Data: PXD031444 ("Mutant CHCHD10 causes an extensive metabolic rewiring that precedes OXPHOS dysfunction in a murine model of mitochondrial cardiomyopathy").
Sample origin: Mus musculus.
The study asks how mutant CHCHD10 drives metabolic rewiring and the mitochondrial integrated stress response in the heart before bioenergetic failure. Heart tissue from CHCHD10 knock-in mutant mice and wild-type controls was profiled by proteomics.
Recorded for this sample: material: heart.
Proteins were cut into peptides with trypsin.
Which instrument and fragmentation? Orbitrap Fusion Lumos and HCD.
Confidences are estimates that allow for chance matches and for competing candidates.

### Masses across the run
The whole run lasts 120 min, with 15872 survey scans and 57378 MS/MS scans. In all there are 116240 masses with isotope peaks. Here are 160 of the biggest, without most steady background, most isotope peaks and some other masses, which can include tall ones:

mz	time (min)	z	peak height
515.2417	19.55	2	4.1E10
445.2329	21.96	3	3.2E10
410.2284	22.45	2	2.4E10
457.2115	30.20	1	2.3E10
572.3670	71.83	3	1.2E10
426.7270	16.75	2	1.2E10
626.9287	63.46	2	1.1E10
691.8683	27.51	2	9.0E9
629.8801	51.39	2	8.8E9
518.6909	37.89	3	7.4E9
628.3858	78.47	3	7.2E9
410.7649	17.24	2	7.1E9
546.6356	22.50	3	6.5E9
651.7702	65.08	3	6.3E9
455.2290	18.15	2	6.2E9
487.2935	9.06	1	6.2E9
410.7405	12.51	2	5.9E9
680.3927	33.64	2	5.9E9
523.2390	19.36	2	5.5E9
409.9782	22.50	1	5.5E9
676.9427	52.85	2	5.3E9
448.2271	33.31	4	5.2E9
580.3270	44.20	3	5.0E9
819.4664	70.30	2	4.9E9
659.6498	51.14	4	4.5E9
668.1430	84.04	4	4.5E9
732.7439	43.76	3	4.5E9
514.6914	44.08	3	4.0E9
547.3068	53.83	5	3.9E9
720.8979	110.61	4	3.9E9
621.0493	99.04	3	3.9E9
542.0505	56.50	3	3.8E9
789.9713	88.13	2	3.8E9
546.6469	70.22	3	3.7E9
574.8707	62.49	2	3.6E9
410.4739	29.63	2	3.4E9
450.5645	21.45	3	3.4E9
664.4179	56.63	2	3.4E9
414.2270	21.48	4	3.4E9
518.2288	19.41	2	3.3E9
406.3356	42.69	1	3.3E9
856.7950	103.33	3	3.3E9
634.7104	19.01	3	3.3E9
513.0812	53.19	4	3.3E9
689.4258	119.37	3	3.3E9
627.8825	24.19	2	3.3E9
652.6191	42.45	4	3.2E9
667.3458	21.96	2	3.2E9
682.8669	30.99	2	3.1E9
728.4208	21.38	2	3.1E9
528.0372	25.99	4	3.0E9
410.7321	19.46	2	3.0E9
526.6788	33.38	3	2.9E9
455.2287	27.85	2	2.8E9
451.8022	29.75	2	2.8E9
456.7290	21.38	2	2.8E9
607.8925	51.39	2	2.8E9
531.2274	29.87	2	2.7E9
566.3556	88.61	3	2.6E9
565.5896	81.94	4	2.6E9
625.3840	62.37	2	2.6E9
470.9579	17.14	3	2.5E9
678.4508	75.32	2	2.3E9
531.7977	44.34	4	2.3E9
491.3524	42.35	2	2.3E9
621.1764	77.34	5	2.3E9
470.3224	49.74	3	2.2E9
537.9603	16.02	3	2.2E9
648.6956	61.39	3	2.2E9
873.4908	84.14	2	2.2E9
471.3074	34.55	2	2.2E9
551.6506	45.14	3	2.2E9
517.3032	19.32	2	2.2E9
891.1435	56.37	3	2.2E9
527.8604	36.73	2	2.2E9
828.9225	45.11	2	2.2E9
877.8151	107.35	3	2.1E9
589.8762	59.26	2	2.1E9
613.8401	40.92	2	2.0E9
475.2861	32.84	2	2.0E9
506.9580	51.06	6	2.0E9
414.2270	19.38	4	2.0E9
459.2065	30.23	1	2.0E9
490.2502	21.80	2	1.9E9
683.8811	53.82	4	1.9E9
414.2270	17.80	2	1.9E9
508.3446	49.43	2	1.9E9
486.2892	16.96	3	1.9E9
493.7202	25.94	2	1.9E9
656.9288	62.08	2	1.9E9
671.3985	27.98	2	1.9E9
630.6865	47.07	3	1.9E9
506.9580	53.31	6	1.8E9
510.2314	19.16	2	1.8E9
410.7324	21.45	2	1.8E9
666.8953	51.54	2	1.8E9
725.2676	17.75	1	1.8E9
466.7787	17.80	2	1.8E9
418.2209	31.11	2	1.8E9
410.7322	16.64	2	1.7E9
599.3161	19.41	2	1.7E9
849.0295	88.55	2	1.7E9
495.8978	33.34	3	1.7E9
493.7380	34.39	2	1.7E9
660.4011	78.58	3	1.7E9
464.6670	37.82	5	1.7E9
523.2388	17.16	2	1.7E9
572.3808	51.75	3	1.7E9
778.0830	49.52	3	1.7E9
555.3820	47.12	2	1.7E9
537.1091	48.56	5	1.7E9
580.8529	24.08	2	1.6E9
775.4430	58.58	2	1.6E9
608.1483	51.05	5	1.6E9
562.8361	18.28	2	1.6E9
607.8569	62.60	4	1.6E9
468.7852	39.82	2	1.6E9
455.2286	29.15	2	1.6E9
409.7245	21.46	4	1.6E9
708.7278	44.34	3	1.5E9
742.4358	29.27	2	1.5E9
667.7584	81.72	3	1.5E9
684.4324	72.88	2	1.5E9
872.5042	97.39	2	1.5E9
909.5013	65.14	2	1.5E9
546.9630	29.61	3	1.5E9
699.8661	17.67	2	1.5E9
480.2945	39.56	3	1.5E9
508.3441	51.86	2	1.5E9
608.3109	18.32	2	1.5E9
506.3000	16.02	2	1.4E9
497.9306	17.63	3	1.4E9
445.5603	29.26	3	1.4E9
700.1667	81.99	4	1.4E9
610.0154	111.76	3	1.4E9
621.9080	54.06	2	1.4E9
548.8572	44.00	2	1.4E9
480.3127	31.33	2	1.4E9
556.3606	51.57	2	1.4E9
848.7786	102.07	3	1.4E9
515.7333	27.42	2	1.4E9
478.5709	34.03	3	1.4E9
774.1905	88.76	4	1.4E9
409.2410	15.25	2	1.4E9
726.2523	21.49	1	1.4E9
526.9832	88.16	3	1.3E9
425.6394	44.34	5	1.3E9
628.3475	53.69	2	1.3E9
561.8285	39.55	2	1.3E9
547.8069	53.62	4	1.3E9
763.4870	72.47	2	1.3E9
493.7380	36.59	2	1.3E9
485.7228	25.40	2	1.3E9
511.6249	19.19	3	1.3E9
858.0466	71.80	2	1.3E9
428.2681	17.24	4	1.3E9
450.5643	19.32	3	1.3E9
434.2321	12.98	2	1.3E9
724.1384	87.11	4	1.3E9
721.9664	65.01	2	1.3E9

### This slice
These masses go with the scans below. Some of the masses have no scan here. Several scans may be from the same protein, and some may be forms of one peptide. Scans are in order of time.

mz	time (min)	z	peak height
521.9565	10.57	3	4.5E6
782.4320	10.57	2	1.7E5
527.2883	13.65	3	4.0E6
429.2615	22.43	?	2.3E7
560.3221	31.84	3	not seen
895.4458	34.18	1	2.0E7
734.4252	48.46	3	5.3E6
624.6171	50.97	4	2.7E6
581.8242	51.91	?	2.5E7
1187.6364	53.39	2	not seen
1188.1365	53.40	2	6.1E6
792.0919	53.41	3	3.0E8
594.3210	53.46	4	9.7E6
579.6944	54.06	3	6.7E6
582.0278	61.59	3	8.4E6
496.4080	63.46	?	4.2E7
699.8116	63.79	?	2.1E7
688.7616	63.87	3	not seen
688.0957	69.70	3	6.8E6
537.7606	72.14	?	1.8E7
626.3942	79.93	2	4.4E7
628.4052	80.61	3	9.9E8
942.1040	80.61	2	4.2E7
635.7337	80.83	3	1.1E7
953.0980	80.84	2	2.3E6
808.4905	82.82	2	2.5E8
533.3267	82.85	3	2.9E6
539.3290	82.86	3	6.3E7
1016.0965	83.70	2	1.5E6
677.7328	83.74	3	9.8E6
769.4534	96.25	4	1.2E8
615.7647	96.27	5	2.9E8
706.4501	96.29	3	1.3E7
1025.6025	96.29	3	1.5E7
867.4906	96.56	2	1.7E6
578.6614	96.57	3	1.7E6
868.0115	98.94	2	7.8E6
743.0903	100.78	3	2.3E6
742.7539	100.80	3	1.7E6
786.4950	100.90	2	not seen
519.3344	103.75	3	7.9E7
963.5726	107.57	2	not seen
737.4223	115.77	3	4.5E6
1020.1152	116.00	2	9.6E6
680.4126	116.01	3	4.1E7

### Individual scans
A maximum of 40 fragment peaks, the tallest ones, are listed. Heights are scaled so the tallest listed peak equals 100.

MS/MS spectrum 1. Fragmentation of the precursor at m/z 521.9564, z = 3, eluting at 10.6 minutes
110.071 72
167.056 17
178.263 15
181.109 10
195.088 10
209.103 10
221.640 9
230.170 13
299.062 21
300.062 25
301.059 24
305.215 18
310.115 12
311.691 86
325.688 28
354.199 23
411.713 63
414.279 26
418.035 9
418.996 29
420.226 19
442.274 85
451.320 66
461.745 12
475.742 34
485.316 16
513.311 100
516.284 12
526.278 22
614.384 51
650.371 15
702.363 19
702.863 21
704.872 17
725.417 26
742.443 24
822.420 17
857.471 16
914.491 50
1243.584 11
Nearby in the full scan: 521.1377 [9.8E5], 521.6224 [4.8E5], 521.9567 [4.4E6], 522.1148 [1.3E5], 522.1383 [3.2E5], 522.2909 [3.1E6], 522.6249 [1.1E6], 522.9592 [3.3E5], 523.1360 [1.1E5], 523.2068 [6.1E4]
Putative peptide: (tmtpro)-HAHGDQYK(tmtpro)
Confidence in the match: confident
From: Isocitrate dehydrogenase [NADP], mitochondrial (Idh2, P54071)
Interpreted peaks:
  513.311 b2
  442.274 b1
  110.071 immonium H
  451.320 y1
  411.713 b5^2
  614.384 y2
  914.491 y5
  475.742 b6^2
  325.688 b3^2
  414.279 a1
  725.417 y3-NH3
  742.443 y3
  354.199 b4^2
  526.278 y6^2
  305.215 whole tag
  822.420 b5
  857.471 y4
  485.316 a2
  650.371 b3
  516.284 precursor-NH3^3
  310.115 internal HGD
  209.103 internal AH
  195.088 internal HG
  181.109 internal AH-CO
  221.640 b1^2

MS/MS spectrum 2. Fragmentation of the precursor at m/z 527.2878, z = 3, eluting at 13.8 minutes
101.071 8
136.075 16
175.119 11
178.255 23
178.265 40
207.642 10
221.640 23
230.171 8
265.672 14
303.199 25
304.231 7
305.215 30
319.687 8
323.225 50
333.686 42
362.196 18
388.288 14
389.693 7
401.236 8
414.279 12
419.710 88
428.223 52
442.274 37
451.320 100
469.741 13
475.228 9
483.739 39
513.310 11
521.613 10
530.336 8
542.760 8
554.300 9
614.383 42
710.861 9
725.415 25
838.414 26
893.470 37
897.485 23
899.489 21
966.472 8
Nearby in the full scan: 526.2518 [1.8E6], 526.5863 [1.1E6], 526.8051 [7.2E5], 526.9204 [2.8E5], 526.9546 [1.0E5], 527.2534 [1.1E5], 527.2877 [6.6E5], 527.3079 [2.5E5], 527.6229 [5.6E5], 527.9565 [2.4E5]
Relative to scan 1, this peptide measures about 15.99 Da heavier. The peaks in common include that scan's b1, b1^2, b2, y1 and y2. Shifted by that mass, divided by the ion's charge: that scan's b3^2 to 333.686, b4^2 to 362.196, b5 to 838.414, b5^2 to 419.710, b6^2 to 483.739.
Putative peptide: (tmtpro)-HAH(ox)GDQYK(tmtpro)
Confidence in the match: fairly confident
From: Isocitrate dehydrogenase [NADP], mitochondrial (Idh2, P54071)
Interpreted peaks:
  451.320 y1
  419.710 b5^2
  333.686 b3^2
  614.383 y2
  483.739 b6^2
  442.274 b1
  305.215 whole tag
  838.414 b5
  725.415 y3-NH3
  221.640 b1^2
  362.196 b4^2
  136.075 immonium Y
  414.279 a1
  513.310 b2
  521.613 precursor-NH3^3
  475.228 b6-NH3^2
  966.472 b6
  101.071 immonium Q

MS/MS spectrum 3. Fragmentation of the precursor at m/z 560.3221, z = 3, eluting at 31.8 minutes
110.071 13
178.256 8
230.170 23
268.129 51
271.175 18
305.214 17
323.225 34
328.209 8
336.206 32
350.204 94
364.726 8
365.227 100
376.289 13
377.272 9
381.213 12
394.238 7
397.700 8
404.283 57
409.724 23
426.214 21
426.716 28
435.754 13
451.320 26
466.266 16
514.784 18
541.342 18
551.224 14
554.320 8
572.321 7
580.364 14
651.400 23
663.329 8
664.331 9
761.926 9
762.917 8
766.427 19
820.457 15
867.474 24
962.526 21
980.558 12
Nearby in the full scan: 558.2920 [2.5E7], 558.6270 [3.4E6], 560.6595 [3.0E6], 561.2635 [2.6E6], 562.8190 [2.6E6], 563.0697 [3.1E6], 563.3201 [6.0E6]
Putative peptide: (tmtpro)-VIHVC(cam)DEAK(tmtpro)
Confidence in the match: tentative
Also possible: (tmtpro)-VHIVC(cam)DEAK(tmtpro), tentative
From: SANT and BTB domain regulator of class switch recombination (Sanbr, Q68FF0), if the peptide is right
Interpreted peaks, assuming the first:
  404.283 b1
  451.320 y1
  651.400 y3
  766.427 y4
  514.784 b6^2
  305.214 whole tag
  376.289 a1
  110.071 immonium H
  554.320 precursor-H2O^3

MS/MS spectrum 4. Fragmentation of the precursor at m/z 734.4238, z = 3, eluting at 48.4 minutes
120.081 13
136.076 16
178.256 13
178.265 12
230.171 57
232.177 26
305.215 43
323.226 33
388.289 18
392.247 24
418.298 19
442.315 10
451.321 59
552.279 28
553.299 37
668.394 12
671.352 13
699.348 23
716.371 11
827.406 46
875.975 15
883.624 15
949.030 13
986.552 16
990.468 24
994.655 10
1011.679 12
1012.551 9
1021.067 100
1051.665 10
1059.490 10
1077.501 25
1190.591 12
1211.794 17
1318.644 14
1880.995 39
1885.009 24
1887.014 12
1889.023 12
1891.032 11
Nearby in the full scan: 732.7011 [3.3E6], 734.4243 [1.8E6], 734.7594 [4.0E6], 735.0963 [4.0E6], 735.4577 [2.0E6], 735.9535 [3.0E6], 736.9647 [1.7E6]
Putative peptide: (tmtpro)-SC(cam)FQYSIQK(tmtpro)K(tmtpro)
Confidence in the match: confident
From: Isocitrate dehydrogenase [NADP], mitochondrial (Idh2, P54071)
Interpreted peaks:
  451.321 y1
  827.406 b4
  305.215 whole tag
  552.279 b2
  1077.501 b6
  392.247 b1
  990.468 b5
  699.348 b3
  1211.794 y5
  136.076 immonium Y
  875.975 b9^2
  883.624 y2
  1318.644 b8
  120.081 immonium F
  671.352 a3
  1190.591 b7
  1011.679 y3
  442.315 y2^2
  994.655 y3-NH3
  1059.490 b6-H2O

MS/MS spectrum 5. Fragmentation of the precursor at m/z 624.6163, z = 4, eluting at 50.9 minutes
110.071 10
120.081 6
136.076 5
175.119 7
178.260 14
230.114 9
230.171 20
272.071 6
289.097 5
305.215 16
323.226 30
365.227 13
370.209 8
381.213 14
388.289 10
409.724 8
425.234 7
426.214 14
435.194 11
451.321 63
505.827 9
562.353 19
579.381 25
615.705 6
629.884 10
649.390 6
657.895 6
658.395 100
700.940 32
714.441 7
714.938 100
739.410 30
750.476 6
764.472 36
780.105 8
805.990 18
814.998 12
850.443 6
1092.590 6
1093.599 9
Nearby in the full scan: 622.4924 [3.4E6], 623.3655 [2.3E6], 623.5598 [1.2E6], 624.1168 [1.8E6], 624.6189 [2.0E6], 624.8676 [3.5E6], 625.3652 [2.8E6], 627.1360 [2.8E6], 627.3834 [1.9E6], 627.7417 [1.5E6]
Putative peptide: RPNK(tmtpro)PLFTGLVTQC(cam)QK(tmtpro)
Confidence in the match: confident
From: NAD(P)H-hydrate epimerase (Naxe, Q8K4Z3)
Interpreted peaks:
  714.938 b10^2
  658.395 b9^2
  451.321 y1
  764.472 b11^2
  739.410 y3
  579.381 y2
  562.353 y2-NH3
  805.990 b12-H2O^2
  305.215 whole tag
  814.998 b12^2
  629.884 b8^2
  505.827 b6^2
  230.114 internal TQ
  370.209 y3^2
  120.081 immonium F
  649.390 b9-H2O^2
  850.443 y4-NH3
  289.097 internal QC(cam)

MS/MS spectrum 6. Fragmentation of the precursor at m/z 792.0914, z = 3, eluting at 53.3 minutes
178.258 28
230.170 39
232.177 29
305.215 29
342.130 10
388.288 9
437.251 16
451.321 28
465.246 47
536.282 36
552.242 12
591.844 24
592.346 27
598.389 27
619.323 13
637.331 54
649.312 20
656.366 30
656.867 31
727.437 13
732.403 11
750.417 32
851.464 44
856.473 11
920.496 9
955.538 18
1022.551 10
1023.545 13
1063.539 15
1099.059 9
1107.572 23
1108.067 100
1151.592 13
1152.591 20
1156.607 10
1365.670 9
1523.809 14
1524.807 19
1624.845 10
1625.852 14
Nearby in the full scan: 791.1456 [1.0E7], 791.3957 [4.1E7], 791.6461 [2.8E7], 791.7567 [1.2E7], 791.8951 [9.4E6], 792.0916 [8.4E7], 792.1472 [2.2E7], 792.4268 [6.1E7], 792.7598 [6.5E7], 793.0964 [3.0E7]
Putative peptide: (tmtpro)-C(cam)ATITPDEARVEEFK(tmtpro)
Confidence in the match: confident
From: Isocitrate dehydrogenase [NADP], mitochondrial (Idh2, P54071)
Interpreted peaks:
  637.331 b3
  465.246 b1
  851.464 b5
  536.282 b2
  750.417 b4
  656.867 y8^2 13C
  656.366 y8^2
  305.215 whole tag
  451.321 y1
  592.346 y7^2 13C
  598.389 y2
  591.844 y7^2
  1524.807 y10 13C
  955.538 y5
  437.251 a1
  1063.539 b7
  1523.809 y10
  1625.852 y11 13C
  727.437 y3
  619.323 b3-H2O
  856.473 y4
  732.403 b4-H2O
  342.130 internal PDE
  1624.845 y11

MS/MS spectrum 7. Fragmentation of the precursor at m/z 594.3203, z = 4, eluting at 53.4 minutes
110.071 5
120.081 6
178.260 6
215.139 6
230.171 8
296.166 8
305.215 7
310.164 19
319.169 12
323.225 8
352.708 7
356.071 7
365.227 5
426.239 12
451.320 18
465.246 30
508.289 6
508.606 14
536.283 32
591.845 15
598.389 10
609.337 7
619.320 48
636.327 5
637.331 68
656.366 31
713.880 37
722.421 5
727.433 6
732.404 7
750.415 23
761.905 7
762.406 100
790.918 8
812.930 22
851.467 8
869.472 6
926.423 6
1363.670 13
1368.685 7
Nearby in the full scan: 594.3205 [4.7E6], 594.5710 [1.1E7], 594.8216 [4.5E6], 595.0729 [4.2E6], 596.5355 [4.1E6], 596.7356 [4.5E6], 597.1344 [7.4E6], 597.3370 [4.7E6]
The same neutral mass as scan 6, in a different charge state and at about the same time. Recurring here: scan 6's b3, b4, b5, y1, y2, y3, y7^2 and y8^2.
Putative peptide: (tmtpro)-C(cam)ATITPDEARVEEFK(tmtpro)
Confidence in the match: confident
From: Isocitrate dehydrogenase [NADP], mitochondrial (Idh2, P54071)
Interpreted peaks:
  762.406 y10^2
  637.331 b3
  619.320 b3-H2O
  713.880 y9^2
  536.283 b2
  656.366 y8^2
  465.246 b1
  750.415 b4
  812.930 y11^2
  451.320 y1
  591.845 y7^2
  508.606 y10^3
  598.389 y2
  851.467 b5
  609.337 a3
  305.215 whole tag
  732.404 b4-H2O
  215.139 internal TI
  120.081 immonium F
  869.472 y12^2
  727.433 y3
  508.289 a2
  722.421 a4

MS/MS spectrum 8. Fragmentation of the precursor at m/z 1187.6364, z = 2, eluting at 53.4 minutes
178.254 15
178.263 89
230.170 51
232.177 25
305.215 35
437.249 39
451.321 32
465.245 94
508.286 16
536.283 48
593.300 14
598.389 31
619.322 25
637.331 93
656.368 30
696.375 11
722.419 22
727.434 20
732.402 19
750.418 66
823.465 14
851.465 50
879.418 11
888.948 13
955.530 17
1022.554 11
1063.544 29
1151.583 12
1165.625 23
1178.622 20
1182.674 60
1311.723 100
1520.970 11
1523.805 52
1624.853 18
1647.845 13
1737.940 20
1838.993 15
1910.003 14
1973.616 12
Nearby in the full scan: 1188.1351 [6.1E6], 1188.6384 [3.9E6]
Same neutral mass as scan 6, in a different charge state and at about the same time. Recurring here: that scan's b5, b7, y1, y2, y3, y8^2, y10 and y11.
Putative peptide: (tmtpro)-C(cam)ATITPDEARVEEFK(tmtpro)
Confidence in the match: confident
From: Isocitrate dehydrogenase [NADP], mitochondrial (Idh2, P54071)
Interpreted peaks:
  1311.723 y8
  465.245 b1
  637.331 b3
  750.418 b4
  1182.674 y7
  1523.805 y10
  851.465 b5
  536.283 b2
  437.249 a1
  305.215 whole tag
  451.321 y1
  598.389 y2
  656.368 y8^2
  1063.544 b7
  619.322 b3-H2O
  722.419 a4
  1178.622 precursor-H2O^2
  727.434 y3
  1737.940 y12
  732.402 b4-H2O
  1624.853 y11
  508.286 a2
  1838.993 y13
  1910.003 y14
  823.465 a5
  888.948 b13^2
  1647.845 b12

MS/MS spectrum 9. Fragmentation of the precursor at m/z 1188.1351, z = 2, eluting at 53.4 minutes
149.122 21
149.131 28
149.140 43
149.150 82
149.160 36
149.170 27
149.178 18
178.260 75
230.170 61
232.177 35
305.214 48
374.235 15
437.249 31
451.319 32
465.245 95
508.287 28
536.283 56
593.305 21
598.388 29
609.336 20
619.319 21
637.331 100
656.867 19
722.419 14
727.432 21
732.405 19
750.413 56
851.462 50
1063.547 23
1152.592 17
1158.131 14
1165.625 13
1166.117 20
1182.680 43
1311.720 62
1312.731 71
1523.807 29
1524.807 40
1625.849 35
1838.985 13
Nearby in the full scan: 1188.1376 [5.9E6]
Putative peptide: (tmtpro)-C(cam)ATITPDEARVEEFK(tmtpro) at M+1
Confidence in the match: confident
From: Isocitrate dehydrogenase [NADP], mitochondrial (Idh2, P54071)
Interpreted peaks:
  637.331 b3
  465.245 b1
  1312.731 y8 13C
  1311.720 y8
  750.413 b4
  536.283 b2
  851.462 b5
  305.214 whole tag
  1182.680 y7
  1524.807 y10 13C
  451.319 y1
  437.249 a1
  598.388 y2
  1523.807 y10
  508.287 a2
  1063.547 b7
  619.319 b3-H2O
  727.432 y3
  609.336 a3
  732.405 b4-H2O
  722.419 a4
  1838.985 y13

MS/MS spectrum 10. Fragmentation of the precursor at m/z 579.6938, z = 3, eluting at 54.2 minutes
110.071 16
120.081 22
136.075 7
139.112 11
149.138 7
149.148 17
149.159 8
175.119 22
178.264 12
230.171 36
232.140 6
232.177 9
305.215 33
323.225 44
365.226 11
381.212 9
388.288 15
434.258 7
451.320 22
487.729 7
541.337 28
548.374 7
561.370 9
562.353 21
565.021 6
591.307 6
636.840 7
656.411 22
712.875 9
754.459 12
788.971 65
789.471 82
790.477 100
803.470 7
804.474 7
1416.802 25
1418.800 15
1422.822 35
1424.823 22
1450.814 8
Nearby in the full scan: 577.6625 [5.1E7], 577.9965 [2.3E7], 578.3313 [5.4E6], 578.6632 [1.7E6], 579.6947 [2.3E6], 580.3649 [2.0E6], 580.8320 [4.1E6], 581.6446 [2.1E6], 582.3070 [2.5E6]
Putative peptide: (tmtpro)-GWTK(tmtpro)PITIGR
Confidence in the match: tentative
From: Isocitrate dehydrogenase [NADP], mitochondrial (Idh2, P54071), if the peptide is right
Interpreted peaks:
  305.215 whole tag
  541.337 b4^2
  175.119 y1
  656.411 y6
  232.140 y2

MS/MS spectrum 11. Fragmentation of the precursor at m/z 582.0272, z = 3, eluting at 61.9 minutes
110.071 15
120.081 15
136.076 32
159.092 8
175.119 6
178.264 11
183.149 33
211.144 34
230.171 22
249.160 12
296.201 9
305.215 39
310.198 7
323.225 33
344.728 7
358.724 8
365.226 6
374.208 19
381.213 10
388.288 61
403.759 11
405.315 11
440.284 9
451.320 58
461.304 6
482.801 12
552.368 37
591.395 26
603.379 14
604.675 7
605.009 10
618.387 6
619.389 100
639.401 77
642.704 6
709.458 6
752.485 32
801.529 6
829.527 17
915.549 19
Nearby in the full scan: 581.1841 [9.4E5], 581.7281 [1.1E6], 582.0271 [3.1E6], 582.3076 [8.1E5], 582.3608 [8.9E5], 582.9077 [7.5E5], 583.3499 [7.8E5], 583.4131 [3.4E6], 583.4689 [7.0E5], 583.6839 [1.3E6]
Putative peptide: K(tmtpro)WPLYLSTK(tmtpro)
Confidence in the match: fairly confident
Also possible: (tmtpro)-KWPLYLSTK(tmtpro), doubtful
From: Isocitrate dehydrogenase [NADP], mitochondrial (Idh2, P54071)
Interpreted peaks, assuming the first:
  619.389 b2
  639.401 y3
  451.320 y1
  305.215 whole tag
  552.368 y2
  211.144 internal PL
  183.149 internal PL-CO
  752.485 y4
  136.076 immonium Y
  591.395 a2
  374.208 internal PLY
  915.549 y5
  829.527 b4
  405.315 a1
  159.092 immonium W
  358.724 b3^2
  310.198 b2^2
  801.529 a4

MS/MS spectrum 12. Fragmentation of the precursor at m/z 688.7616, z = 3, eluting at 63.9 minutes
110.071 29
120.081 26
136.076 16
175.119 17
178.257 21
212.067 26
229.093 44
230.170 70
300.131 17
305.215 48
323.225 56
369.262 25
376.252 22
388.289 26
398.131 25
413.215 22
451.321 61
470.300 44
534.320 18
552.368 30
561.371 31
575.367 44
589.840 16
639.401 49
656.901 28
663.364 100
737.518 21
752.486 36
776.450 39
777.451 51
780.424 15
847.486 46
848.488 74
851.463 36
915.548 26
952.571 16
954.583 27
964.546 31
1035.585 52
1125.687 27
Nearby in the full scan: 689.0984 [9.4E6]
Against scan 11, the neutral mass is about 320.20 Da heavier. Shared peaks include that scan's y1, y2, y3, y4 and y5. Moved by the same mass, divided by the ion's charge: scan 11's b2^2 to 470.300.
Putative peptide: (tmtpro)-K(tmtpro)W(ox)PLYLSTK(tmtpro)
Confidence in the match: fairly confident
From: Isocitrate dehydrogenase [NADP], mitochondrial (Idh2, P54071)
Interpreted peaks:
  451.321 y1
  639.401 y3
  305.215 whole tag
  575.367 b4^2
  470.300 b2^2
  752.486 y4
  552.368 y2
  656.901 b5^2
  1125.687 y7
  915.548 y5
  369.262 b1^2
  737.518 b1
  136.076 immonium Y

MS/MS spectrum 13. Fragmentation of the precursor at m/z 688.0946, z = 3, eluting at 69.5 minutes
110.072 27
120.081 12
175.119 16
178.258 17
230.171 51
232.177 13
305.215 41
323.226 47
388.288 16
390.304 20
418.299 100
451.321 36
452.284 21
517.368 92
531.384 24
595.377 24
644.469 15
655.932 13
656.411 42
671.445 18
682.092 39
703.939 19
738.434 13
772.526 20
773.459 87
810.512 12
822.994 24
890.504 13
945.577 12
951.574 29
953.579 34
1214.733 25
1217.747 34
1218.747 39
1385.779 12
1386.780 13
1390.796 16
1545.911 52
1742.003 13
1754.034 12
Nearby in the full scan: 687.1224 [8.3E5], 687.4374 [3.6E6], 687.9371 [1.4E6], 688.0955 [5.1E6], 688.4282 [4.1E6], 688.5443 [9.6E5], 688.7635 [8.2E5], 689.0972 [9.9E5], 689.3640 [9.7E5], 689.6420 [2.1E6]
Putative peptide: (tmtpro)-LVPGW(ox)TK(tmtpro)PITIGR
Confidence in the match: leaning
Also possible: (tmtpro)-LVP(ox)GWTK(tmtpro)PITIGR, doubtful
From: Isocitrate dehydrogenase [NADP], mitochondrial (Idh2, P54071), if the peptide is right
Interpreted peaks, assuming the first:
  418.299 b1
  517.368 b2
  773.459 y11^2
  1545.911 y11
  656.411 y6
  305.215 whole tag
  682.092 precursor-H2O^3
  822.994 y12^2
  390.304 a1
  703.939 b7^2
  671.445 b4
  175.119 y1
  890.504 internal PGW(ox)TK(tmtpro)

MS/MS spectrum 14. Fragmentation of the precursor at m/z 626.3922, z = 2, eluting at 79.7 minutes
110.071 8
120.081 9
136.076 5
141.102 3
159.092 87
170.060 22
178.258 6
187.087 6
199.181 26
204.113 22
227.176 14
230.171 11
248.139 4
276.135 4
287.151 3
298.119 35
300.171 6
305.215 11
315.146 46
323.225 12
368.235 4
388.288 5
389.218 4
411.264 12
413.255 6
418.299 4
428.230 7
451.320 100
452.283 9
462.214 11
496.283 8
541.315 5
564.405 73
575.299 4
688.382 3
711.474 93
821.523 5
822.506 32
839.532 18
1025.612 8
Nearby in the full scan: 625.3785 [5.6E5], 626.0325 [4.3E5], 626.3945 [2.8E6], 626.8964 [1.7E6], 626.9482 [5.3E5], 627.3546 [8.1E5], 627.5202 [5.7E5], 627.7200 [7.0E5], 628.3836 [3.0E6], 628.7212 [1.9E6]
Putative peptide: IIWQFIK(tmtpro)
Confidence in the match: confident
From: Isocitrate dehydrogenase [NADP], mitochondrial (Idh2, P54071) (or a close relative)
Interpreted peaks:
  451.320 y1
  711.474 y3
  159.092 immonium W
  564.405 y2
  315.146 internal WQ
  822.506 y4-NH3
  199.181 a2
  839.532 y4
  227.176 b2
  305.215 whole tag
  462.214 internal WQF
  120.081 immonium F
  1025.612 y5
  428.230 internal IWQ
  413.255 b3
  300.171 internal IW
  821.523 y4-H2O
  541.315 b4
  276.135 internal QF
  389.218 internal QFI
  248.139 internal QF-CO
  575.299 internal IWQF
  287.151 internal WQ-CO
  688.382 b5

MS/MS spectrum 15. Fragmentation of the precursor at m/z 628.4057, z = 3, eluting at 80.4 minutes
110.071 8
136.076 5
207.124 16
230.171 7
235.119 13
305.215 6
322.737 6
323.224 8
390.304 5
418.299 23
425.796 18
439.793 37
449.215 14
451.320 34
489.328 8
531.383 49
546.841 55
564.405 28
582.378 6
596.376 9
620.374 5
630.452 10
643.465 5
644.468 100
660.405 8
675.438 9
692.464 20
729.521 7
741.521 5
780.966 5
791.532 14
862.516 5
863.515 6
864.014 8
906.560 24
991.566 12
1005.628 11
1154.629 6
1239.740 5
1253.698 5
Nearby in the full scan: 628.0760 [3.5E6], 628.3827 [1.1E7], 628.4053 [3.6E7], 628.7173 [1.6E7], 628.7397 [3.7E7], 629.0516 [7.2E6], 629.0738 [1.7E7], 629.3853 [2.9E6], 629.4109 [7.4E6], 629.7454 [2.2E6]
Putative peptide: (tmtpro)-LILPHVDVQLK(tmtpro)
Confidence in the match: confident
From: Isocitrate dehydrogenase [NADP], mitochondrial (Idh2, P54071)
Interpreted peaks:
  644.468 b3
  546.841 b7^2
  531.383 b2
  439.793 b5^2
  451.320 y1
  564.405 y2
  906.560 y5
  418.299 b1
  692.464 y3
  207.124 internal PH-CO
  449.215 internal PHVD
  791.532 y4
  235.119 internal PH
  1005.628 y6
  675.438 y3-NH3
  596.376 b8^2
  110.071 immonium H
  660.405 b9^2
  489.328 b6^2
  305.215 whole tag
  741.521 b4
  1239.740 y8
  620.374 y8^2
  390.304 a1

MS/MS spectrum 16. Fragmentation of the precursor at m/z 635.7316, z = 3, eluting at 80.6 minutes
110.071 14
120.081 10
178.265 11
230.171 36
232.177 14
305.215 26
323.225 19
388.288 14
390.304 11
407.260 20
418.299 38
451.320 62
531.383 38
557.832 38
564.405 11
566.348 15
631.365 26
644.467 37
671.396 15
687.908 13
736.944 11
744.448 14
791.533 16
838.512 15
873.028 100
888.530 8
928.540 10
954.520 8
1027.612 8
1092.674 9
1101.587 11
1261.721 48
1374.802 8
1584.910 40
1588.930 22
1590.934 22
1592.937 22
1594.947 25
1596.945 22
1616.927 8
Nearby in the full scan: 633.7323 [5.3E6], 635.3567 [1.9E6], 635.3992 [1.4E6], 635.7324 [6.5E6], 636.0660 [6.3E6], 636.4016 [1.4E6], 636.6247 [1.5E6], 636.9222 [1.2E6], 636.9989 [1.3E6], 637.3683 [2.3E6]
Compared with scan 15, the neutral mass is about 21.98 Da heavier. Recurring here: scan 15's b1, b2, b3, y1, y2 and y4. Shifted by that mass, divided by the ion's charge: that scan's b7^2 to 557.832, b9^2 to 671.396, y5 to 928.540, y6 to 1027.612, y8 to 1261.721.
Putative peptide: (tmtpro)-LILPHVDVQLK(tmtpro) and a sodium ion in place of a proton (+21.982 Da), position not fixed by the fragments
Confidence in the match: fairly confident
From: Isocitrate dehydrogenase [NADP], mitochondrial (Idh2, P54071)
Interpreted peaks:
  451.320 y1
  1261.721 y8
  418.299 b1
  531.383 b2
  557.832 b7^2
  644.467 b3
  305.215 whole tag
  631.365 y8^2
  791.533 y4
  671.396 b9^2
  744.448 y10^2
  110.071 immonium H
  687.908 y9^2
  564.405 y2
  390.304 a1
  928.540 y5
  1374.802 y9
  1027.612 y6

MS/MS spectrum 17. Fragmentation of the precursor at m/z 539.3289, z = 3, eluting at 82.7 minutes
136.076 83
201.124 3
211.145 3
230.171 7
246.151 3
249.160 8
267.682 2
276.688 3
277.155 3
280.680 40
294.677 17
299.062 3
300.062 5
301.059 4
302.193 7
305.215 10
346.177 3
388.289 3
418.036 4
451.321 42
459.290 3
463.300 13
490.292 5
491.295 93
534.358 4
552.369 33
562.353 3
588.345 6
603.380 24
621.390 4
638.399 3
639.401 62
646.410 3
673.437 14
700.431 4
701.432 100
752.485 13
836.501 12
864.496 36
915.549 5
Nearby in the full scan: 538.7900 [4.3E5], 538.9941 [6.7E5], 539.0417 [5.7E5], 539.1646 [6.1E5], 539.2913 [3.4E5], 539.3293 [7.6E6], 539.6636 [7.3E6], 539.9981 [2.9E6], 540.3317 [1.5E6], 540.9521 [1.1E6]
Against scan 11, this peptide measures about 128.09 Da lighter. The peaks in common include that scan's y1, y2, y3, y4 and y5. Shifted by that mass: scan 11's b2 to 491.295 (b1 here), b4 to 701.432 (b3 here).
Putative peptide: (tmtpro)-WPLYLSTK(tmtpro)
Confidence in the match: confident
From: Isocitrate dehydrogenase [NADP], mitochondrial (Idh2, P54071) (or a close relative)
Interpreted peaks:
  701.432 b3
  491.295 b1
  136.076 immonium Y
  639.401 y3
  451.321 y1
  864.496 b4
  552.369 y2
  673.437 a3
  463.300 a1
  752.485 y4
  836.501 a4
  305.215 whole tag
  249.160 internal LY-CO
  588.345 b2
  915.549 y5
  534.358 y2-H2O
  621.390 y3-H2O
  201.124 internal LS
  276.688 y2^2
  211.145 internal PL
  277.155 internal LY
  267.682 y2-H2O^2

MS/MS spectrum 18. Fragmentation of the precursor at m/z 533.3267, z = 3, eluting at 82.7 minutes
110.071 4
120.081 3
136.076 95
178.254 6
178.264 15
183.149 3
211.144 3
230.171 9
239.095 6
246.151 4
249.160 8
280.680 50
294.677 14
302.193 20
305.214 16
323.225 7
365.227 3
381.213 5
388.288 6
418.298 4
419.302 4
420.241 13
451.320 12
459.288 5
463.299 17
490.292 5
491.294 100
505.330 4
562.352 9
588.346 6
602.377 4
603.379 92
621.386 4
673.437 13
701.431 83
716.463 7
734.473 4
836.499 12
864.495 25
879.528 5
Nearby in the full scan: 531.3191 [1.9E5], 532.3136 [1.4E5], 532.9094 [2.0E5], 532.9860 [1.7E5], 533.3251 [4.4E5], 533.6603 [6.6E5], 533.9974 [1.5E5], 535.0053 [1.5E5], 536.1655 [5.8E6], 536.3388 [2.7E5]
Compared with scan 17, the neutral mass is about 18.01 Da lighter. Shared peaks include scan 17's b1, b2, b3, b4 and y1. Shifted by that mass: scan 17's y3 to 621.386, y4 to 734.473.
Putative peptide: (tmtpro)-WPLYLST(-h2o)K(tmtpro)
Confidence in the match: tentative
Also possible: (tmtpro)-WPLYLS(-h2o)TK(tmtpro), doubtful
From: Isocitrate dehydrogenase [NADP], mitochondrial (Idh2, P54071) (or a close relative)
Interpreted peaks, assuming the first:
  491.294 b1
  136.076 immonium Y
  603.379 y3-H2O
  701.431 b3
  864.495 b4
  302.193 y3-H2O^2
  463.299 a1
  305.214 whole tag
  673.437 a3
  451.320 y1
  836.499 a4
  716.463 y4-H2O
  588.346 b2
  879.528 y5-H2O
  621.386 y3
  734.473 y4
  183.149 internal PL-CO
  211.144 internal PL

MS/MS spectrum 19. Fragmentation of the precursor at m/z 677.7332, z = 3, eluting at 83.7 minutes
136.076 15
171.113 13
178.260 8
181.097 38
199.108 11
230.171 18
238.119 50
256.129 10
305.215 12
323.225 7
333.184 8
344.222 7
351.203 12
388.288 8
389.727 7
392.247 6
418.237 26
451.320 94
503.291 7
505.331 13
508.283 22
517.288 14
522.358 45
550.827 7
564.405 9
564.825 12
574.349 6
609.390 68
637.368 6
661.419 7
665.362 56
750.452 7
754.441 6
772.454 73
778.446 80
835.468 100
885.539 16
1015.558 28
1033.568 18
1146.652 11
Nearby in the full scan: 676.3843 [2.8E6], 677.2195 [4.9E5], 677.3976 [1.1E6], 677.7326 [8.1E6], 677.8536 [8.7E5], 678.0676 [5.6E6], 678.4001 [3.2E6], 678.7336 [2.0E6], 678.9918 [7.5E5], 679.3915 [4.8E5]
Putative peptide: (tmtpro)-SLC(cam)LGPTLIYSAK(tmtpro)
Confidence in the match: confident
From: Succinate dehydrogenase cytochrome b560 subunit, mitochondrial (Sdhc, Q9CZB0)
Interpreted peaks:
  835.468 b5
  451.320 y1
  778.446 b4
  772.454 y4
  609.390 y3
  665.362 b3
  238.119 internal GPT-H2O
  522.358 y2
  181.097 internal PT-H2O
  1015.558 b7-H2O
  1033.568 b7
  885.539 y5
  136.076 immonium Y
  171.113 internal LG
  505.331 b2
  305.215 whole tag
  199.108 internal PT
  1146.652 b8
  256.129 internal GPT
  750.452 a4
  392.247 b1
  637.368 a3
  754.441 y4-H2O

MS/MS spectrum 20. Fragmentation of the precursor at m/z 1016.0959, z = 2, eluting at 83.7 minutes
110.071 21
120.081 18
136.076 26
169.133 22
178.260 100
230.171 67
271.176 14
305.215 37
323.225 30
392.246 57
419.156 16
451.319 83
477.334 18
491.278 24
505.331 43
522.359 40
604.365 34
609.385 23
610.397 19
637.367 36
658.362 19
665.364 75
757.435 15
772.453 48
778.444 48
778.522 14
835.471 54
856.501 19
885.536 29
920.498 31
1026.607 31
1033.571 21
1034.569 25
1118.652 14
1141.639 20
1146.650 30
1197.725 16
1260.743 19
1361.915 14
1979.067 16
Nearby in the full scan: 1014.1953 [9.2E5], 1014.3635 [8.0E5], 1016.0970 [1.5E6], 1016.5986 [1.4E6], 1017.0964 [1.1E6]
Same neutral mass as scan 19, in a different charge state and at about the same time. Recurring here: scan 19's b5, b7, b8, y1, y2, y3, y4 and y5.
Putative peptide: (tmtpro)-SLC(cam)LGPTLIYSAK(tmtpro)
Confidence in the match: confident
From: Succinate dehydrogenase cytochrome b560 subunit, mitochondrial (Sdhc, Q9CZB0)
Interpreted peaks:
  451.319 y1
  665.364 b3
  392.246 b1
  835.471 b5
  772.453 y4
  778.444 b4
  505.331 b2
  522.359 y2
  305.215 whole tag
  637.367 a3
  1146.650 b8
  885.536 y5
  136.076 immonium Y
  1034.569 b7 13C
  609.385 y3
  1033.571 b7
  477.334 a2
  1118.652 a8

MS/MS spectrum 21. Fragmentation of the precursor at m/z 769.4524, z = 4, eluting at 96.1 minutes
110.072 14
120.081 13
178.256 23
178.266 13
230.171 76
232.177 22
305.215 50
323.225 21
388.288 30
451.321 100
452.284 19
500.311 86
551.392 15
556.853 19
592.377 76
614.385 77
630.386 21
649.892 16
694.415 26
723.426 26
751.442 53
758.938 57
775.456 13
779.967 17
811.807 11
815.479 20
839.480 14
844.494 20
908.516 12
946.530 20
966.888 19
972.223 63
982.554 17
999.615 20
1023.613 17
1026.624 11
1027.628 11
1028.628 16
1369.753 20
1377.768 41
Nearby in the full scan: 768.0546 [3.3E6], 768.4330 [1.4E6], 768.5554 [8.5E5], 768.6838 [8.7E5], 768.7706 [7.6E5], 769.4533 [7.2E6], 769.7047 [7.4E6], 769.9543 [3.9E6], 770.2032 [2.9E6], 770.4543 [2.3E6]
Putative peptide: (tmtpro)-FK(tmtpro)DIFQEIFDK(tmtpro)HYK(tmtpro)
Confidence in the match: confident
From: Isocitrate dehydrogenase [NADP], mitochondrial (Idh2, P54071)
Interpreted peaks:
  451.321 y1
  500.311 b3^2
  614.385 y2
  592.377 y4^2
  758.938 b7^2
  751.442 y3
  305.215 whole tag
  723.426 y6^2
  694.415 b6^2
  630.386 b5^2
  844.494 y8^2
  946.530 b10^2
  815.479 b8^2
  999.615 b3
  556.853 b4^2
  452.284 b1
  779.967 y7^2
  649.892 y5^2
  110.072 immonium H
  120.081 immonium F
  775.456 b11^3
  908.516 y9^2

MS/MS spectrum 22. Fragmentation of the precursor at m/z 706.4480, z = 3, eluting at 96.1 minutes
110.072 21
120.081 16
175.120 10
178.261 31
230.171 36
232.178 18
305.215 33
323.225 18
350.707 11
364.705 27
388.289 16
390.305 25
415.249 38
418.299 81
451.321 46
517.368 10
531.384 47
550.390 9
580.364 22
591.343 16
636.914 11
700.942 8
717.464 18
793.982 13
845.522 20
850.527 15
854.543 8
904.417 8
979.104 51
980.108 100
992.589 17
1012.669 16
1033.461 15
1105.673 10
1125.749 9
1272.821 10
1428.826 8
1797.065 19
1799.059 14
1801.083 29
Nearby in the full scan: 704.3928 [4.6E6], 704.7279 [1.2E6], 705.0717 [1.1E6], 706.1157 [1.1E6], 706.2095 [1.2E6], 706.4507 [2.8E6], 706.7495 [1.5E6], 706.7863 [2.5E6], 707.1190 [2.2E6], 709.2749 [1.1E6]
Putative peptide: (tmtpro)-IIWQFIK(tmtpro)EK(tmtpro)
Confidence in the match: confident
From: Isocitrate dehydrogenase [NADP], mitochondrial (Idh2, P54071)
Interpreted peaks:
  418.299 b1
  531.384 b2
  451.321 y1
  305.215 whole tag
  390.305 a1
  580.364 y2
  845.522 b4
  717.464 b3
  992.589 b5
  1012.669 y3
  120.081 immonium F
  850.527 y8^2
  793.982 y7^2
  636.914 y5^2
  1105.673 b6
  1272.821 y5
  1125.749 y4
  700.942 y6^2

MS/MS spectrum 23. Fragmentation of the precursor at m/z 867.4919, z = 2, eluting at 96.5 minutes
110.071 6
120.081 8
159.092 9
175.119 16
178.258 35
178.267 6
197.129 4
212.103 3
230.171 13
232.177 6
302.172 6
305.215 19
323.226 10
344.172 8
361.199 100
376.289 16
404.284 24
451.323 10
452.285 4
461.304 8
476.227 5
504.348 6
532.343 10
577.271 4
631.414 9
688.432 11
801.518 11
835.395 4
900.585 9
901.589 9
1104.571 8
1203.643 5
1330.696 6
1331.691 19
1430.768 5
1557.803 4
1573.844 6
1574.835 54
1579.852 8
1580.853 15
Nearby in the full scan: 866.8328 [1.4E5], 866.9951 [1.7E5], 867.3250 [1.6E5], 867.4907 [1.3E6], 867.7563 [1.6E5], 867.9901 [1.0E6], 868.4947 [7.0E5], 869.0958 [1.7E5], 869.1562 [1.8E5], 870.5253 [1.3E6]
Putative peptide: (tmtpro)-VGAVGLVWATDWR
Confidence in the match: confident
From: Cytochrome b-c1 complex subunit 10 (Uqcr11, Q9CPX8)
Interpreted peaks:
  361.199 y2
  404.284 b1
  305.215 whole tag
  175.119 y1
  376.289 a1
  801.518 b6
  688.432 b5
  532.343 b3
  159.092 immonium W
  631.414 b4
  901.589 b7 13C
  900.585 b7
  344.172 y2-NH3
  461.304 b2
  1330.696 y12
  504.348 a3
  476.227 y3
  577.271 y4

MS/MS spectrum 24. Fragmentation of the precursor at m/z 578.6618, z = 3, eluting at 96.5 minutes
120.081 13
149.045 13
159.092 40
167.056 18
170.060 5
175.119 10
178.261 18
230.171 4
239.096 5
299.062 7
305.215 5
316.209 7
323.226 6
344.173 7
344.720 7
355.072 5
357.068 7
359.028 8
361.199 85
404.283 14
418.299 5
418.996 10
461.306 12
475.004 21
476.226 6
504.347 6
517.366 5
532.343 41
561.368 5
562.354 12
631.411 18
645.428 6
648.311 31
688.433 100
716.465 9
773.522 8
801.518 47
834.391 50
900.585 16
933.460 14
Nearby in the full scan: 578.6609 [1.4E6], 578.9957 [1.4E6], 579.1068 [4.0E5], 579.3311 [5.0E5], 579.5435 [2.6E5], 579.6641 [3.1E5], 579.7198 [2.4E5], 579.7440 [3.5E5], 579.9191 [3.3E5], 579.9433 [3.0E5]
Same neutral mass as scan 23, at another charge and at about the same time. The peaks in common include that scan's b3, b4, b5, b6, b7, y1, y2 and y3.
Putative peptide: (tmtpro)-VGAVGLVWATDWR
Confidence in the match: confident
From: Cytochrome b-c1 complex subunit 10 (Uqcr11, Q9CPX8)
Interpreted peaks:
  688.433 b5
  361.199 y2
  834.391 y6
  801.518 b6
  532.343 b3
  159.092 immonium W
  648.311 y5
  631.411 b4
  900.585 b7
  933.460 y7
  404.283 b1
  461.306 b2
  175.119 y1
  773.522 a6
  344.173 y2-NH3
  504.347 a3
  476.226 y3
  305.215 whole tag

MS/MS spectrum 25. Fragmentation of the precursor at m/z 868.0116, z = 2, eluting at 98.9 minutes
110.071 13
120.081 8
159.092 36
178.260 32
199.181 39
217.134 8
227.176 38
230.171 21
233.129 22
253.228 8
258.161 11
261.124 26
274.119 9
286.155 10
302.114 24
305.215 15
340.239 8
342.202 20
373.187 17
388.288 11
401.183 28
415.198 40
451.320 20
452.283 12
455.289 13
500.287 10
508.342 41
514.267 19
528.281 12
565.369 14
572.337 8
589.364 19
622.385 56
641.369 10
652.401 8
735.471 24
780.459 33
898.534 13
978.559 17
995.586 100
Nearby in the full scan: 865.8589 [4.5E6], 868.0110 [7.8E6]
Putative peptide: LILDWVPYINGK(tmtpro)
Confidence in the match: confident
From: Cytochrome b-c1 complex subunit 10 (Uqcr11, Q9CPX8)
Interpreted peaks:
  995.586 y6
  622.385 y3
  508.342 y2
  415.198 internal LDW
  199.181 a2
  227.176 b2
  159.092 immonium W
  401.183 internal DWV
  261.124 internal PY
  735.471 y4
  302.114 internal DW
  233.129 internal PY-CO
  451.320 y1
  342.202 internal ILD
  514.267 internal LDWV
  978.559 y6-NH3
  305.215 whole tag
  898.534 y5
  455.289 b4
  528.281 internal ILDW
  258.161 internal WV-CO
  641.369 b5
  286.155 internal WV
  274.119 internal DW-CO

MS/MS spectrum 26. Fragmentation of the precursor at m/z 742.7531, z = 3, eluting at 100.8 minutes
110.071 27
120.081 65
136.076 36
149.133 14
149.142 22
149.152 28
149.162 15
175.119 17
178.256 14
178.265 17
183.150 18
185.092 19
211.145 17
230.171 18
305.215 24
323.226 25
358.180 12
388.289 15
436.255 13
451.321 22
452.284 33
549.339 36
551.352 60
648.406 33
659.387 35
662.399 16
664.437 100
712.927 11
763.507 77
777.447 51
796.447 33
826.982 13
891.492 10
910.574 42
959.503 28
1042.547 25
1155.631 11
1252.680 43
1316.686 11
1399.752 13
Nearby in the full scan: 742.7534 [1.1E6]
Putative peptide: (tmtpro)-FVLVFPLM(ox)YHSLNGIR
Confidence in the match: confident
From: Succinate dehydrogenase cytochrome b560 subunit, mitochondrial (Sdhc, Q9CZB0)
Interpreted peaks:
  664.437 b3
  763.507 b4
  120.081 immonium F
  551.352 b2
  1252.680 y11-CH4SO
  910.574 b5
  136.076 immonium Y
  659.387 y6
  796.447 y7
  452.284 b1
  959.503 y8
  110.071 immonium H
  1042.547 y9-CH4SO
  305.215 whole tag
  183.150 internal PL-CO
  175.119 y1
  211.145 internal PL
  1399.752 y12-CH4SO
  358.180 internal PLM(ox)
  1155.631 y10-CH4SO
  1316.686 y11

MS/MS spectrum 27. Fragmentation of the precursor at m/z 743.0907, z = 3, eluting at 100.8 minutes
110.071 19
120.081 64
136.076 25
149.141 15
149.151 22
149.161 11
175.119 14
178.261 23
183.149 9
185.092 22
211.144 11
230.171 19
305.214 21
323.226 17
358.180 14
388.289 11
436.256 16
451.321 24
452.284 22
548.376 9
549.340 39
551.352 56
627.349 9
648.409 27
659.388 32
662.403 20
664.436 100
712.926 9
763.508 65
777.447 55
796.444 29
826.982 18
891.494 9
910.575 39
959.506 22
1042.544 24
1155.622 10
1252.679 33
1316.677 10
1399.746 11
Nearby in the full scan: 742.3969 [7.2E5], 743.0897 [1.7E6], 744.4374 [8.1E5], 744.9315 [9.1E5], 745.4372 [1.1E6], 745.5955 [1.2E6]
Putative peptide: (tmtpro)-FVLVFPLM(ox)YHSLNGIR at M+1
Confidence in the match: fairly confident
Also possible: (tmtpro)-FVLVFP(ox)LMYHSLNGIR at M+1, doubtful
From: Succinate dehydrogenase cytochrome b560 subunit, mitochondrial (Sdhc, Q9CZB0)
Interpreted peaks, assuming the first:
  664.436 b3
  763.508 b4
  120.081 immonium F
  551.352 b2
  910.575 b5
  1252.679 y11-CH4SO
  659.388 y6
  796.444 y7
  136.076 immonium Y
  1042.544 y9-CH4SO
  959.506 y8
  452.284 b1
  305.214 whole tag
  110.071 immonium H
  358.180 internal PLM(ox)
  175.119 y1
  1399.746 y12-CH4SO
  211.144 internal PL
  1316.677 y11
  1155.622 y10-CH4SO
  183.149 internal PL-CO

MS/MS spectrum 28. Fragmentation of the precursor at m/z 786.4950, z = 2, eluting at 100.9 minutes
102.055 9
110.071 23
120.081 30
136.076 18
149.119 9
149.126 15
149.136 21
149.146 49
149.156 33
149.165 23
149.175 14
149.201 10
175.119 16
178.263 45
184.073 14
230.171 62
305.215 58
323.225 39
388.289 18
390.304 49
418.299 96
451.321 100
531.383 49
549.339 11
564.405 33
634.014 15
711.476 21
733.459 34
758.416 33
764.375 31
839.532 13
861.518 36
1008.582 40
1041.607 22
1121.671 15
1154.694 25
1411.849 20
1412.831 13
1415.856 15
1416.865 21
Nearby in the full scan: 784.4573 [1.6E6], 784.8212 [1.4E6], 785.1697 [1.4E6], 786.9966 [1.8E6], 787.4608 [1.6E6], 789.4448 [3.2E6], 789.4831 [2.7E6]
Relative to scan 14, this peptide measures about 320.21 Da heavier. The peaks in common include scan 14's y1, y2, y3 and y4. Moved by the same mass: scan 14's b3 to 733.459, b4 to 861.518, b5 to 1008.582.
Putative peptide: (tmtpro)-IIW(ox)QFIK(tmtpro)
Confidence in the match: fairly confident
From: Isocitrate dehydrogenase [NADP], mitochondrial (Idh2, P54071) (or a close relative)
Interpreted peaks:
  451.321 y1
  418.299 b1
  305.215 whole tag
  531.383 b2
  390.304 a1
  1008.582 b5
  861.518 b4
  733.459 b3
  564.405 y2
  120.081 immonium F
  1154.694 y6
  1041.607 y5
  711.476 y3
  1121.671 b6
  839.532 y4

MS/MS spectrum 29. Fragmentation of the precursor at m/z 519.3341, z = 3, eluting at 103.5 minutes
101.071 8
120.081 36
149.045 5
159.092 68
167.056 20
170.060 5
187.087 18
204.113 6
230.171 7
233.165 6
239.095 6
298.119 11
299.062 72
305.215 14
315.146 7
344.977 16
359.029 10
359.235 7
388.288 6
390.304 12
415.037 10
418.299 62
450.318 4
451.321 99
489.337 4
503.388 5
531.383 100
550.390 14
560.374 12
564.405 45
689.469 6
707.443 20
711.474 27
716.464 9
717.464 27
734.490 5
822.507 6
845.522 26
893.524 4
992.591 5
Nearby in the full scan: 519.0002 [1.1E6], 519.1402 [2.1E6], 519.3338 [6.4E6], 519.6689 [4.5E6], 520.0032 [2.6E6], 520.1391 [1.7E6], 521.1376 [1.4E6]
Against scan 14, the neutral mass is about 304.21 Da heavier. Shared peaks include that scan's y1, y2 and y3. Moved by the same mass: scan 14's b2 to 531.383, b3 to 717.464, b4 to 845.522, b5 to 992.591.
Putative peptide: (tmtpro)-IIWQFIK(tmtpro)
Confidence in the match: confident
From: Isocitrate dehydrogenase [NADP], mitochondrial (Idh2, P54071) (or a close relative)
Interpreted peaks:
  531.383 b2
  451.321 y1
  159.092 immonium W
  418.299 b1
  564.405 y2
  120.081 immonium F
  717.464 b3
  711.474 y3
  845.522 b4
  305.215 whole tag
  390.304 a1
  101.071 immonium Q
  315.146 internal WQ
  822.507 y4-NH3
  689.469 a3
  992.591 b5
  503.388 a2

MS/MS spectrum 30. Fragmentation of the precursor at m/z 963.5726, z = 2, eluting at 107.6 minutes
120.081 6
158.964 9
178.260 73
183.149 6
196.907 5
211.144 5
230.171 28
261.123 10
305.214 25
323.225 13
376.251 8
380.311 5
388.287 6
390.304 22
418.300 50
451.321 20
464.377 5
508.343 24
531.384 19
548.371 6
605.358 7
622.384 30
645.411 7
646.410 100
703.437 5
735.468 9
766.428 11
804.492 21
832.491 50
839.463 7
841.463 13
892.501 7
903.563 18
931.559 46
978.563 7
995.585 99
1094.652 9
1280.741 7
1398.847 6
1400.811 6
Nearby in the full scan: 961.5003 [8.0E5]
Compared with scan 25, the neutral mass is about 191.12 Da heavier. Recurring here: that scan's y1, y2, y3, y4 and y6. Shifted by that mass: scan 25's b2 to 418.300 (b1 here), b4 to 646.410 (b3 here), b5 to 832.491 (b4 here).
Putative peptide: (tmtpro)-ILDWVPYINGK(tmtpro)
Confidence in the match: confident
From: Cytochrome b-c1 complex subunit 10 (Uqcr11, Q9CPX8)
Interpreted peaks:
  646.410 b3
  995.585 y6
  832.491 b4
  418.300 b1
  931.559 b5
  622.384 y3
  305.214 whole tag
  508.343 y2
  390.304 a1
  804.492 a4
  451.321 y1
  531.384 b2
  903.563 a5
  261.123 internal PY
  1094.652 y7
  735.468 y4
  978.563 y6-NH3
  1280.741 y8
  605.358 y3-NH3

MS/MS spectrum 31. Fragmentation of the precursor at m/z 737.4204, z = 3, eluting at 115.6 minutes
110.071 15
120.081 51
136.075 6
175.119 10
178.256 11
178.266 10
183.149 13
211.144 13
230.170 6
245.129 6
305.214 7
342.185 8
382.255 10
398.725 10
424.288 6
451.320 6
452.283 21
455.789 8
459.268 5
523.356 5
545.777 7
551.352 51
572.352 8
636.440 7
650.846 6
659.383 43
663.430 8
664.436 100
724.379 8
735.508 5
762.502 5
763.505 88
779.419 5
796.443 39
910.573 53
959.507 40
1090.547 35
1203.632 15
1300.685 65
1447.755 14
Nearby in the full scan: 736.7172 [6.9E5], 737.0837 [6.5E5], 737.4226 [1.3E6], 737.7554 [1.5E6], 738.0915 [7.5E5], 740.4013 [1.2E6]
Compared with scan 26, this peptide measures about 16.00 Da lighter. Recurring here: scan 26's b2, b3, b4, b5, y1, y6, y7 and y8. Shifted by that mass: that scan's y11 to 1300.685.
Putative peptide: (tmtpro)-FVLVFPLMYHSLNGIR
Confidence in the match: confident
From: Succinate dehydrogenase cytochrome b560 subunit, mitochondrial (Sdhc, Q9CZB0)
Interpreted peaks:
  664.436 b3
  763.505 b4
  1300.685 y11
  910.573 b5
  120.081 immonium F
  551.352 b2
  659.383 y6
  959.507 y8
  796.443 y7
  1090.547 y9
  452.283 b1
  1203.632 y10
  110.071 immonium H
  1447.755 y12
  183.149 internal PL-CO
  211.144 internal PL
  398.725 y7^2
  175.119 y1
  342.185 internal PLM
  572.352 y5
  724.379 y12^2
  305.214 whole tag
  636.440 a3
  545.777 y9^2
  650.846 y11^2
  424.288 a1
  245.129 internal FP
  136.075 immonium Y
  779.419 y7-NH3
  735.508 a4
  523.356 a2
  459.268 y4

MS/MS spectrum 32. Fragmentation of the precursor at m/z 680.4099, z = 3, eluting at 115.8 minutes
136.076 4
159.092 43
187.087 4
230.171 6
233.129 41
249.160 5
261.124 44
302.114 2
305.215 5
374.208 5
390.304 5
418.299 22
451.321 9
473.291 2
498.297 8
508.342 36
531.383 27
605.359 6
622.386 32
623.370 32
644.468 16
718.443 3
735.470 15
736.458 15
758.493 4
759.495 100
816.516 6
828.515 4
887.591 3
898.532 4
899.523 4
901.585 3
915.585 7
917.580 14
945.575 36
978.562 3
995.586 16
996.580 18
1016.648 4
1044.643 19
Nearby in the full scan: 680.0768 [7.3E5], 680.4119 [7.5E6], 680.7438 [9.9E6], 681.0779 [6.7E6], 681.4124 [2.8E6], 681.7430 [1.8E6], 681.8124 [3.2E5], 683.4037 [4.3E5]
Against scan 25, the neutral mass is about 304.20 Da heavier. Recurring here: scan 25's y1, y2, y3, y4, y5 and y6. Shifted by that mass: scan 25's b2 to 531.383, b4 to 759.495, b5 to 945.575.
Putative peptide: (tmtpro)-LILDWVPYINGK(tmtpro)
Confidence in the match: confident
From: Cytochrome b-c1 complex subunit 10 (Uqcr11, Q9CPX8)
Interpreted peaks:
  759.495 b4
  261.124 internal PY
  159.092 immonium W
  233.129 internal PY-CO
  508.342 y2
  945.575 b5
  622.386 y3
  531.383 b2
  418.299 b1
  1044.643 b6
  644.468 b3
  995.586 y6
  735.470 y4
  917.580 a5
  451.321 y1
  498.297 y6^2
  605.359 y3-NH3
  305.215 whole tag
  374.208 internal PYI
  390.304 a1
  136.076 immonium Y
  898.532 y5
  1016.648 a6
  978.562 y6-NH3
  718.443 y4-NH3
  302.114 internal DW

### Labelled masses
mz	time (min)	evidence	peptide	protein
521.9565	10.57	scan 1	(tmtpro)-HAHGDQYK(tmtpro)	Idh2
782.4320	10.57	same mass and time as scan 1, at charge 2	(tmtpro)-HAHGDQYK(tmtpro)	Idh2
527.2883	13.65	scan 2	(tmtpro)-HAH(ox)GDQYK(tmtpro)	Idh2
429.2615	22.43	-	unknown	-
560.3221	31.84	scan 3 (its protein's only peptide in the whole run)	(tmtpro)-VIHVC(cam)DEAK(tmtpro) (uncertain)	Sanbr, if the peptide is right (rests on one peptide)
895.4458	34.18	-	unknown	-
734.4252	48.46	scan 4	(tmtpro)-SC(cam)FQYSIQK(tmtpro)K(tmtpro)	Idh2
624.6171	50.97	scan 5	RPNK(tmtpro)PLFTGLVTQC(cam)QK(tmtpro)	Naxe
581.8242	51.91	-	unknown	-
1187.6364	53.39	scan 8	(tmtpro)-C(cam)ATITPDEARVEEFK(tmtpro)	Idh2
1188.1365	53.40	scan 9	(tmtpro)-C(cam)ATITPDEARVEEFK(tmtpro) at M+1	Idh2
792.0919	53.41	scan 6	(tmtpro)-C(cam)ATITPDEARVEEFK(tmtpro)	Idh2
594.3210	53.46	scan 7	(tmtpro)-C(cam)ATITPDEARVEEFK(tmtpro)	Idh2
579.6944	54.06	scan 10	(tmtpro)-GWTK(tmtpro)PITIGR (uncertain)	Idh2, if the peptide is right
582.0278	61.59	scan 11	K(tmtpro)WPLYLSTK(tmtpro) (site uncertain)	Idh2
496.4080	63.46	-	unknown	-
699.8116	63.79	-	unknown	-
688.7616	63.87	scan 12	(tmtpro)-K(tmtpro)W(ox)PLYLSTK(tmtpro)	Idh2
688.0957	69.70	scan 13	(tmtpro)-LVPGW(ox)TK(tmtpro)PITIGR (uncertain)	Idh2, if the peptide is right
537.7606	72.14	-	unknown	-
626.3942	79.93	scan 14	IIWQFIK(tmtpro)	Idh2 (or a close relative)
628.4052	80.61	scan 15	(tmtpro)-LILPHVDVQLK(tmtpro)	Idh2
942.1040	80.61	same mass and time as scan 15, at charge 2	(tmtpro)-LILPHVDVQLK(tmtpro)	Idh2
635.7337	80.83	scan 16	(tmtpro)-LILPHVDVQLK(tmtpro) with a sodium ion in place of a proton (+21.982 Da) (unlocalised)	Idh2
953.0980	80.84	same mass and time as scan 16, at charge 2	(tmtpro)-LILPHVDVQLK(tmtpro) plus a sodium ion in place of a proton (+21.982 Da), site not determined	Idh2
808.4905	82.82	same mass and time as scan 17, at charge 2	(tmtpro)-WPLYLSTK(tmtpro)	Idh2 (or a close relative)
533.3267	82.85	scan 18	(tmtpro)-WPLYLST(-h2o)K(tmtpro) (site uncertain)	Idh2 (or a close relative)
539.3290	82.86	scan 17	(tmtpro)-WPLYLSTK(tmtpro)	Idh2 (or a close relative)
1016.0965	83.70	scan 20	(tmtpro)-SLC(cam)LGPTLIYSAK(tmtpro)	Sdhc
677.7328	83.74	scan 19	(tmtpro)-SLC(cam)LGPTLIYSAK(tmtpro)	Sdhc
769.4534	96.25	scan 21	(tmtpro)-FK(tmtpro)DIFQEIFDK(tmtpro)HYK(tmtpro)	Idh2
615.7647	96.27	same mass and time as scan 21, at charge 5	(tmtpro)-FK(tmtpro)DIFQEIFDK(tmtpro)HYK(tmtpro)	Idh2
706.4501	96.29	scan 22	(tmtpro)-IIWQFIK(tmtpro)EK(tmtpro)	Idh2
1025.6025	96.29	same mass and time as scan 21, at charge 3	(tmtpro)-FK(tmtpro)DIFQEIFDK(tmtpro)HYK(tmtpro)	Idh2
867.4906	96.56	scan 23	(tmtpro)-VGAVGLVWATDWR	Uqcr11
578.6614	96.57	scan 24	(tmtpro)-VGAVGLVWATDWR	Uqcr11
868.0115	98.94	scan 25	LILDWVPYINGK(tmtpro)	Uqcr11
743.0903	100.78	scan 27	(tmtpro)-FVLVFPLM(ox)YHSLNGIR at M+1 (site uncertain)	Sdhc
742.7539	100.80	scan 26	(tmtpro)-FVLVFPLM(ox)YHSLNGIR	Sdhc
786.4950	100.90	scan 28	(tmtpro)-IIW(ox)QFIK(tmtpro)	Idh2 (or a close relative)
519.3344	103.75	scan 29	(tmtpro)-IIWQFIK(tmtpro)	Idh2 (or a close relative)
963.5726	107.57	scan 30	(tmtpro)-ILDWVPYINGK(tmtpro)	Uqcr11
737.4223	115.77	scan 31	(tmtpro)-FVLVFPLMYHSLNGIR	Sdhc
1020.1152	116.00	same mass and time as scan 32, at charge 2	(tmtpro)-LILDWVPYINGK(tmtpro)	Uqcr11
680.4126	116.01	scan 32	(tmtpro)-LILDWVPYINGK(tmtpro)	Uqcr11

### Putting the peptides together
- Scans 1, 2, 4, 6, 7, 8, 9, 11, 12, 14, 15, 16, 17, 18, 21, 22, 28 and 29: 9 peptides of Isocitrate dehydrogenase [NADP], mitochondrial (Idh2, P54071). These scans cover residues 61-80, 113-127, 173-180, 234-251 and 262-275 of its 452 residues. 2 of the peptides could also come from a close relative. Scans 10 and 13 may belong here too.
- Scans 19, 20, 26, 27 and 31: 2 peptides of Succinate dehydrogenase cytochrome b560 subunit, mitochondrial (Sdhc, Q9CZB0). These scans cover residues 105-133 of its 169 residues.
- Scans 23, 24, 25, 30 and 32: 3 peptides of Cytochrome b-c1 complex subunit 10 (Uqcr11, Q9CPX8). These scans cover residues 27-51 of its 56 residues.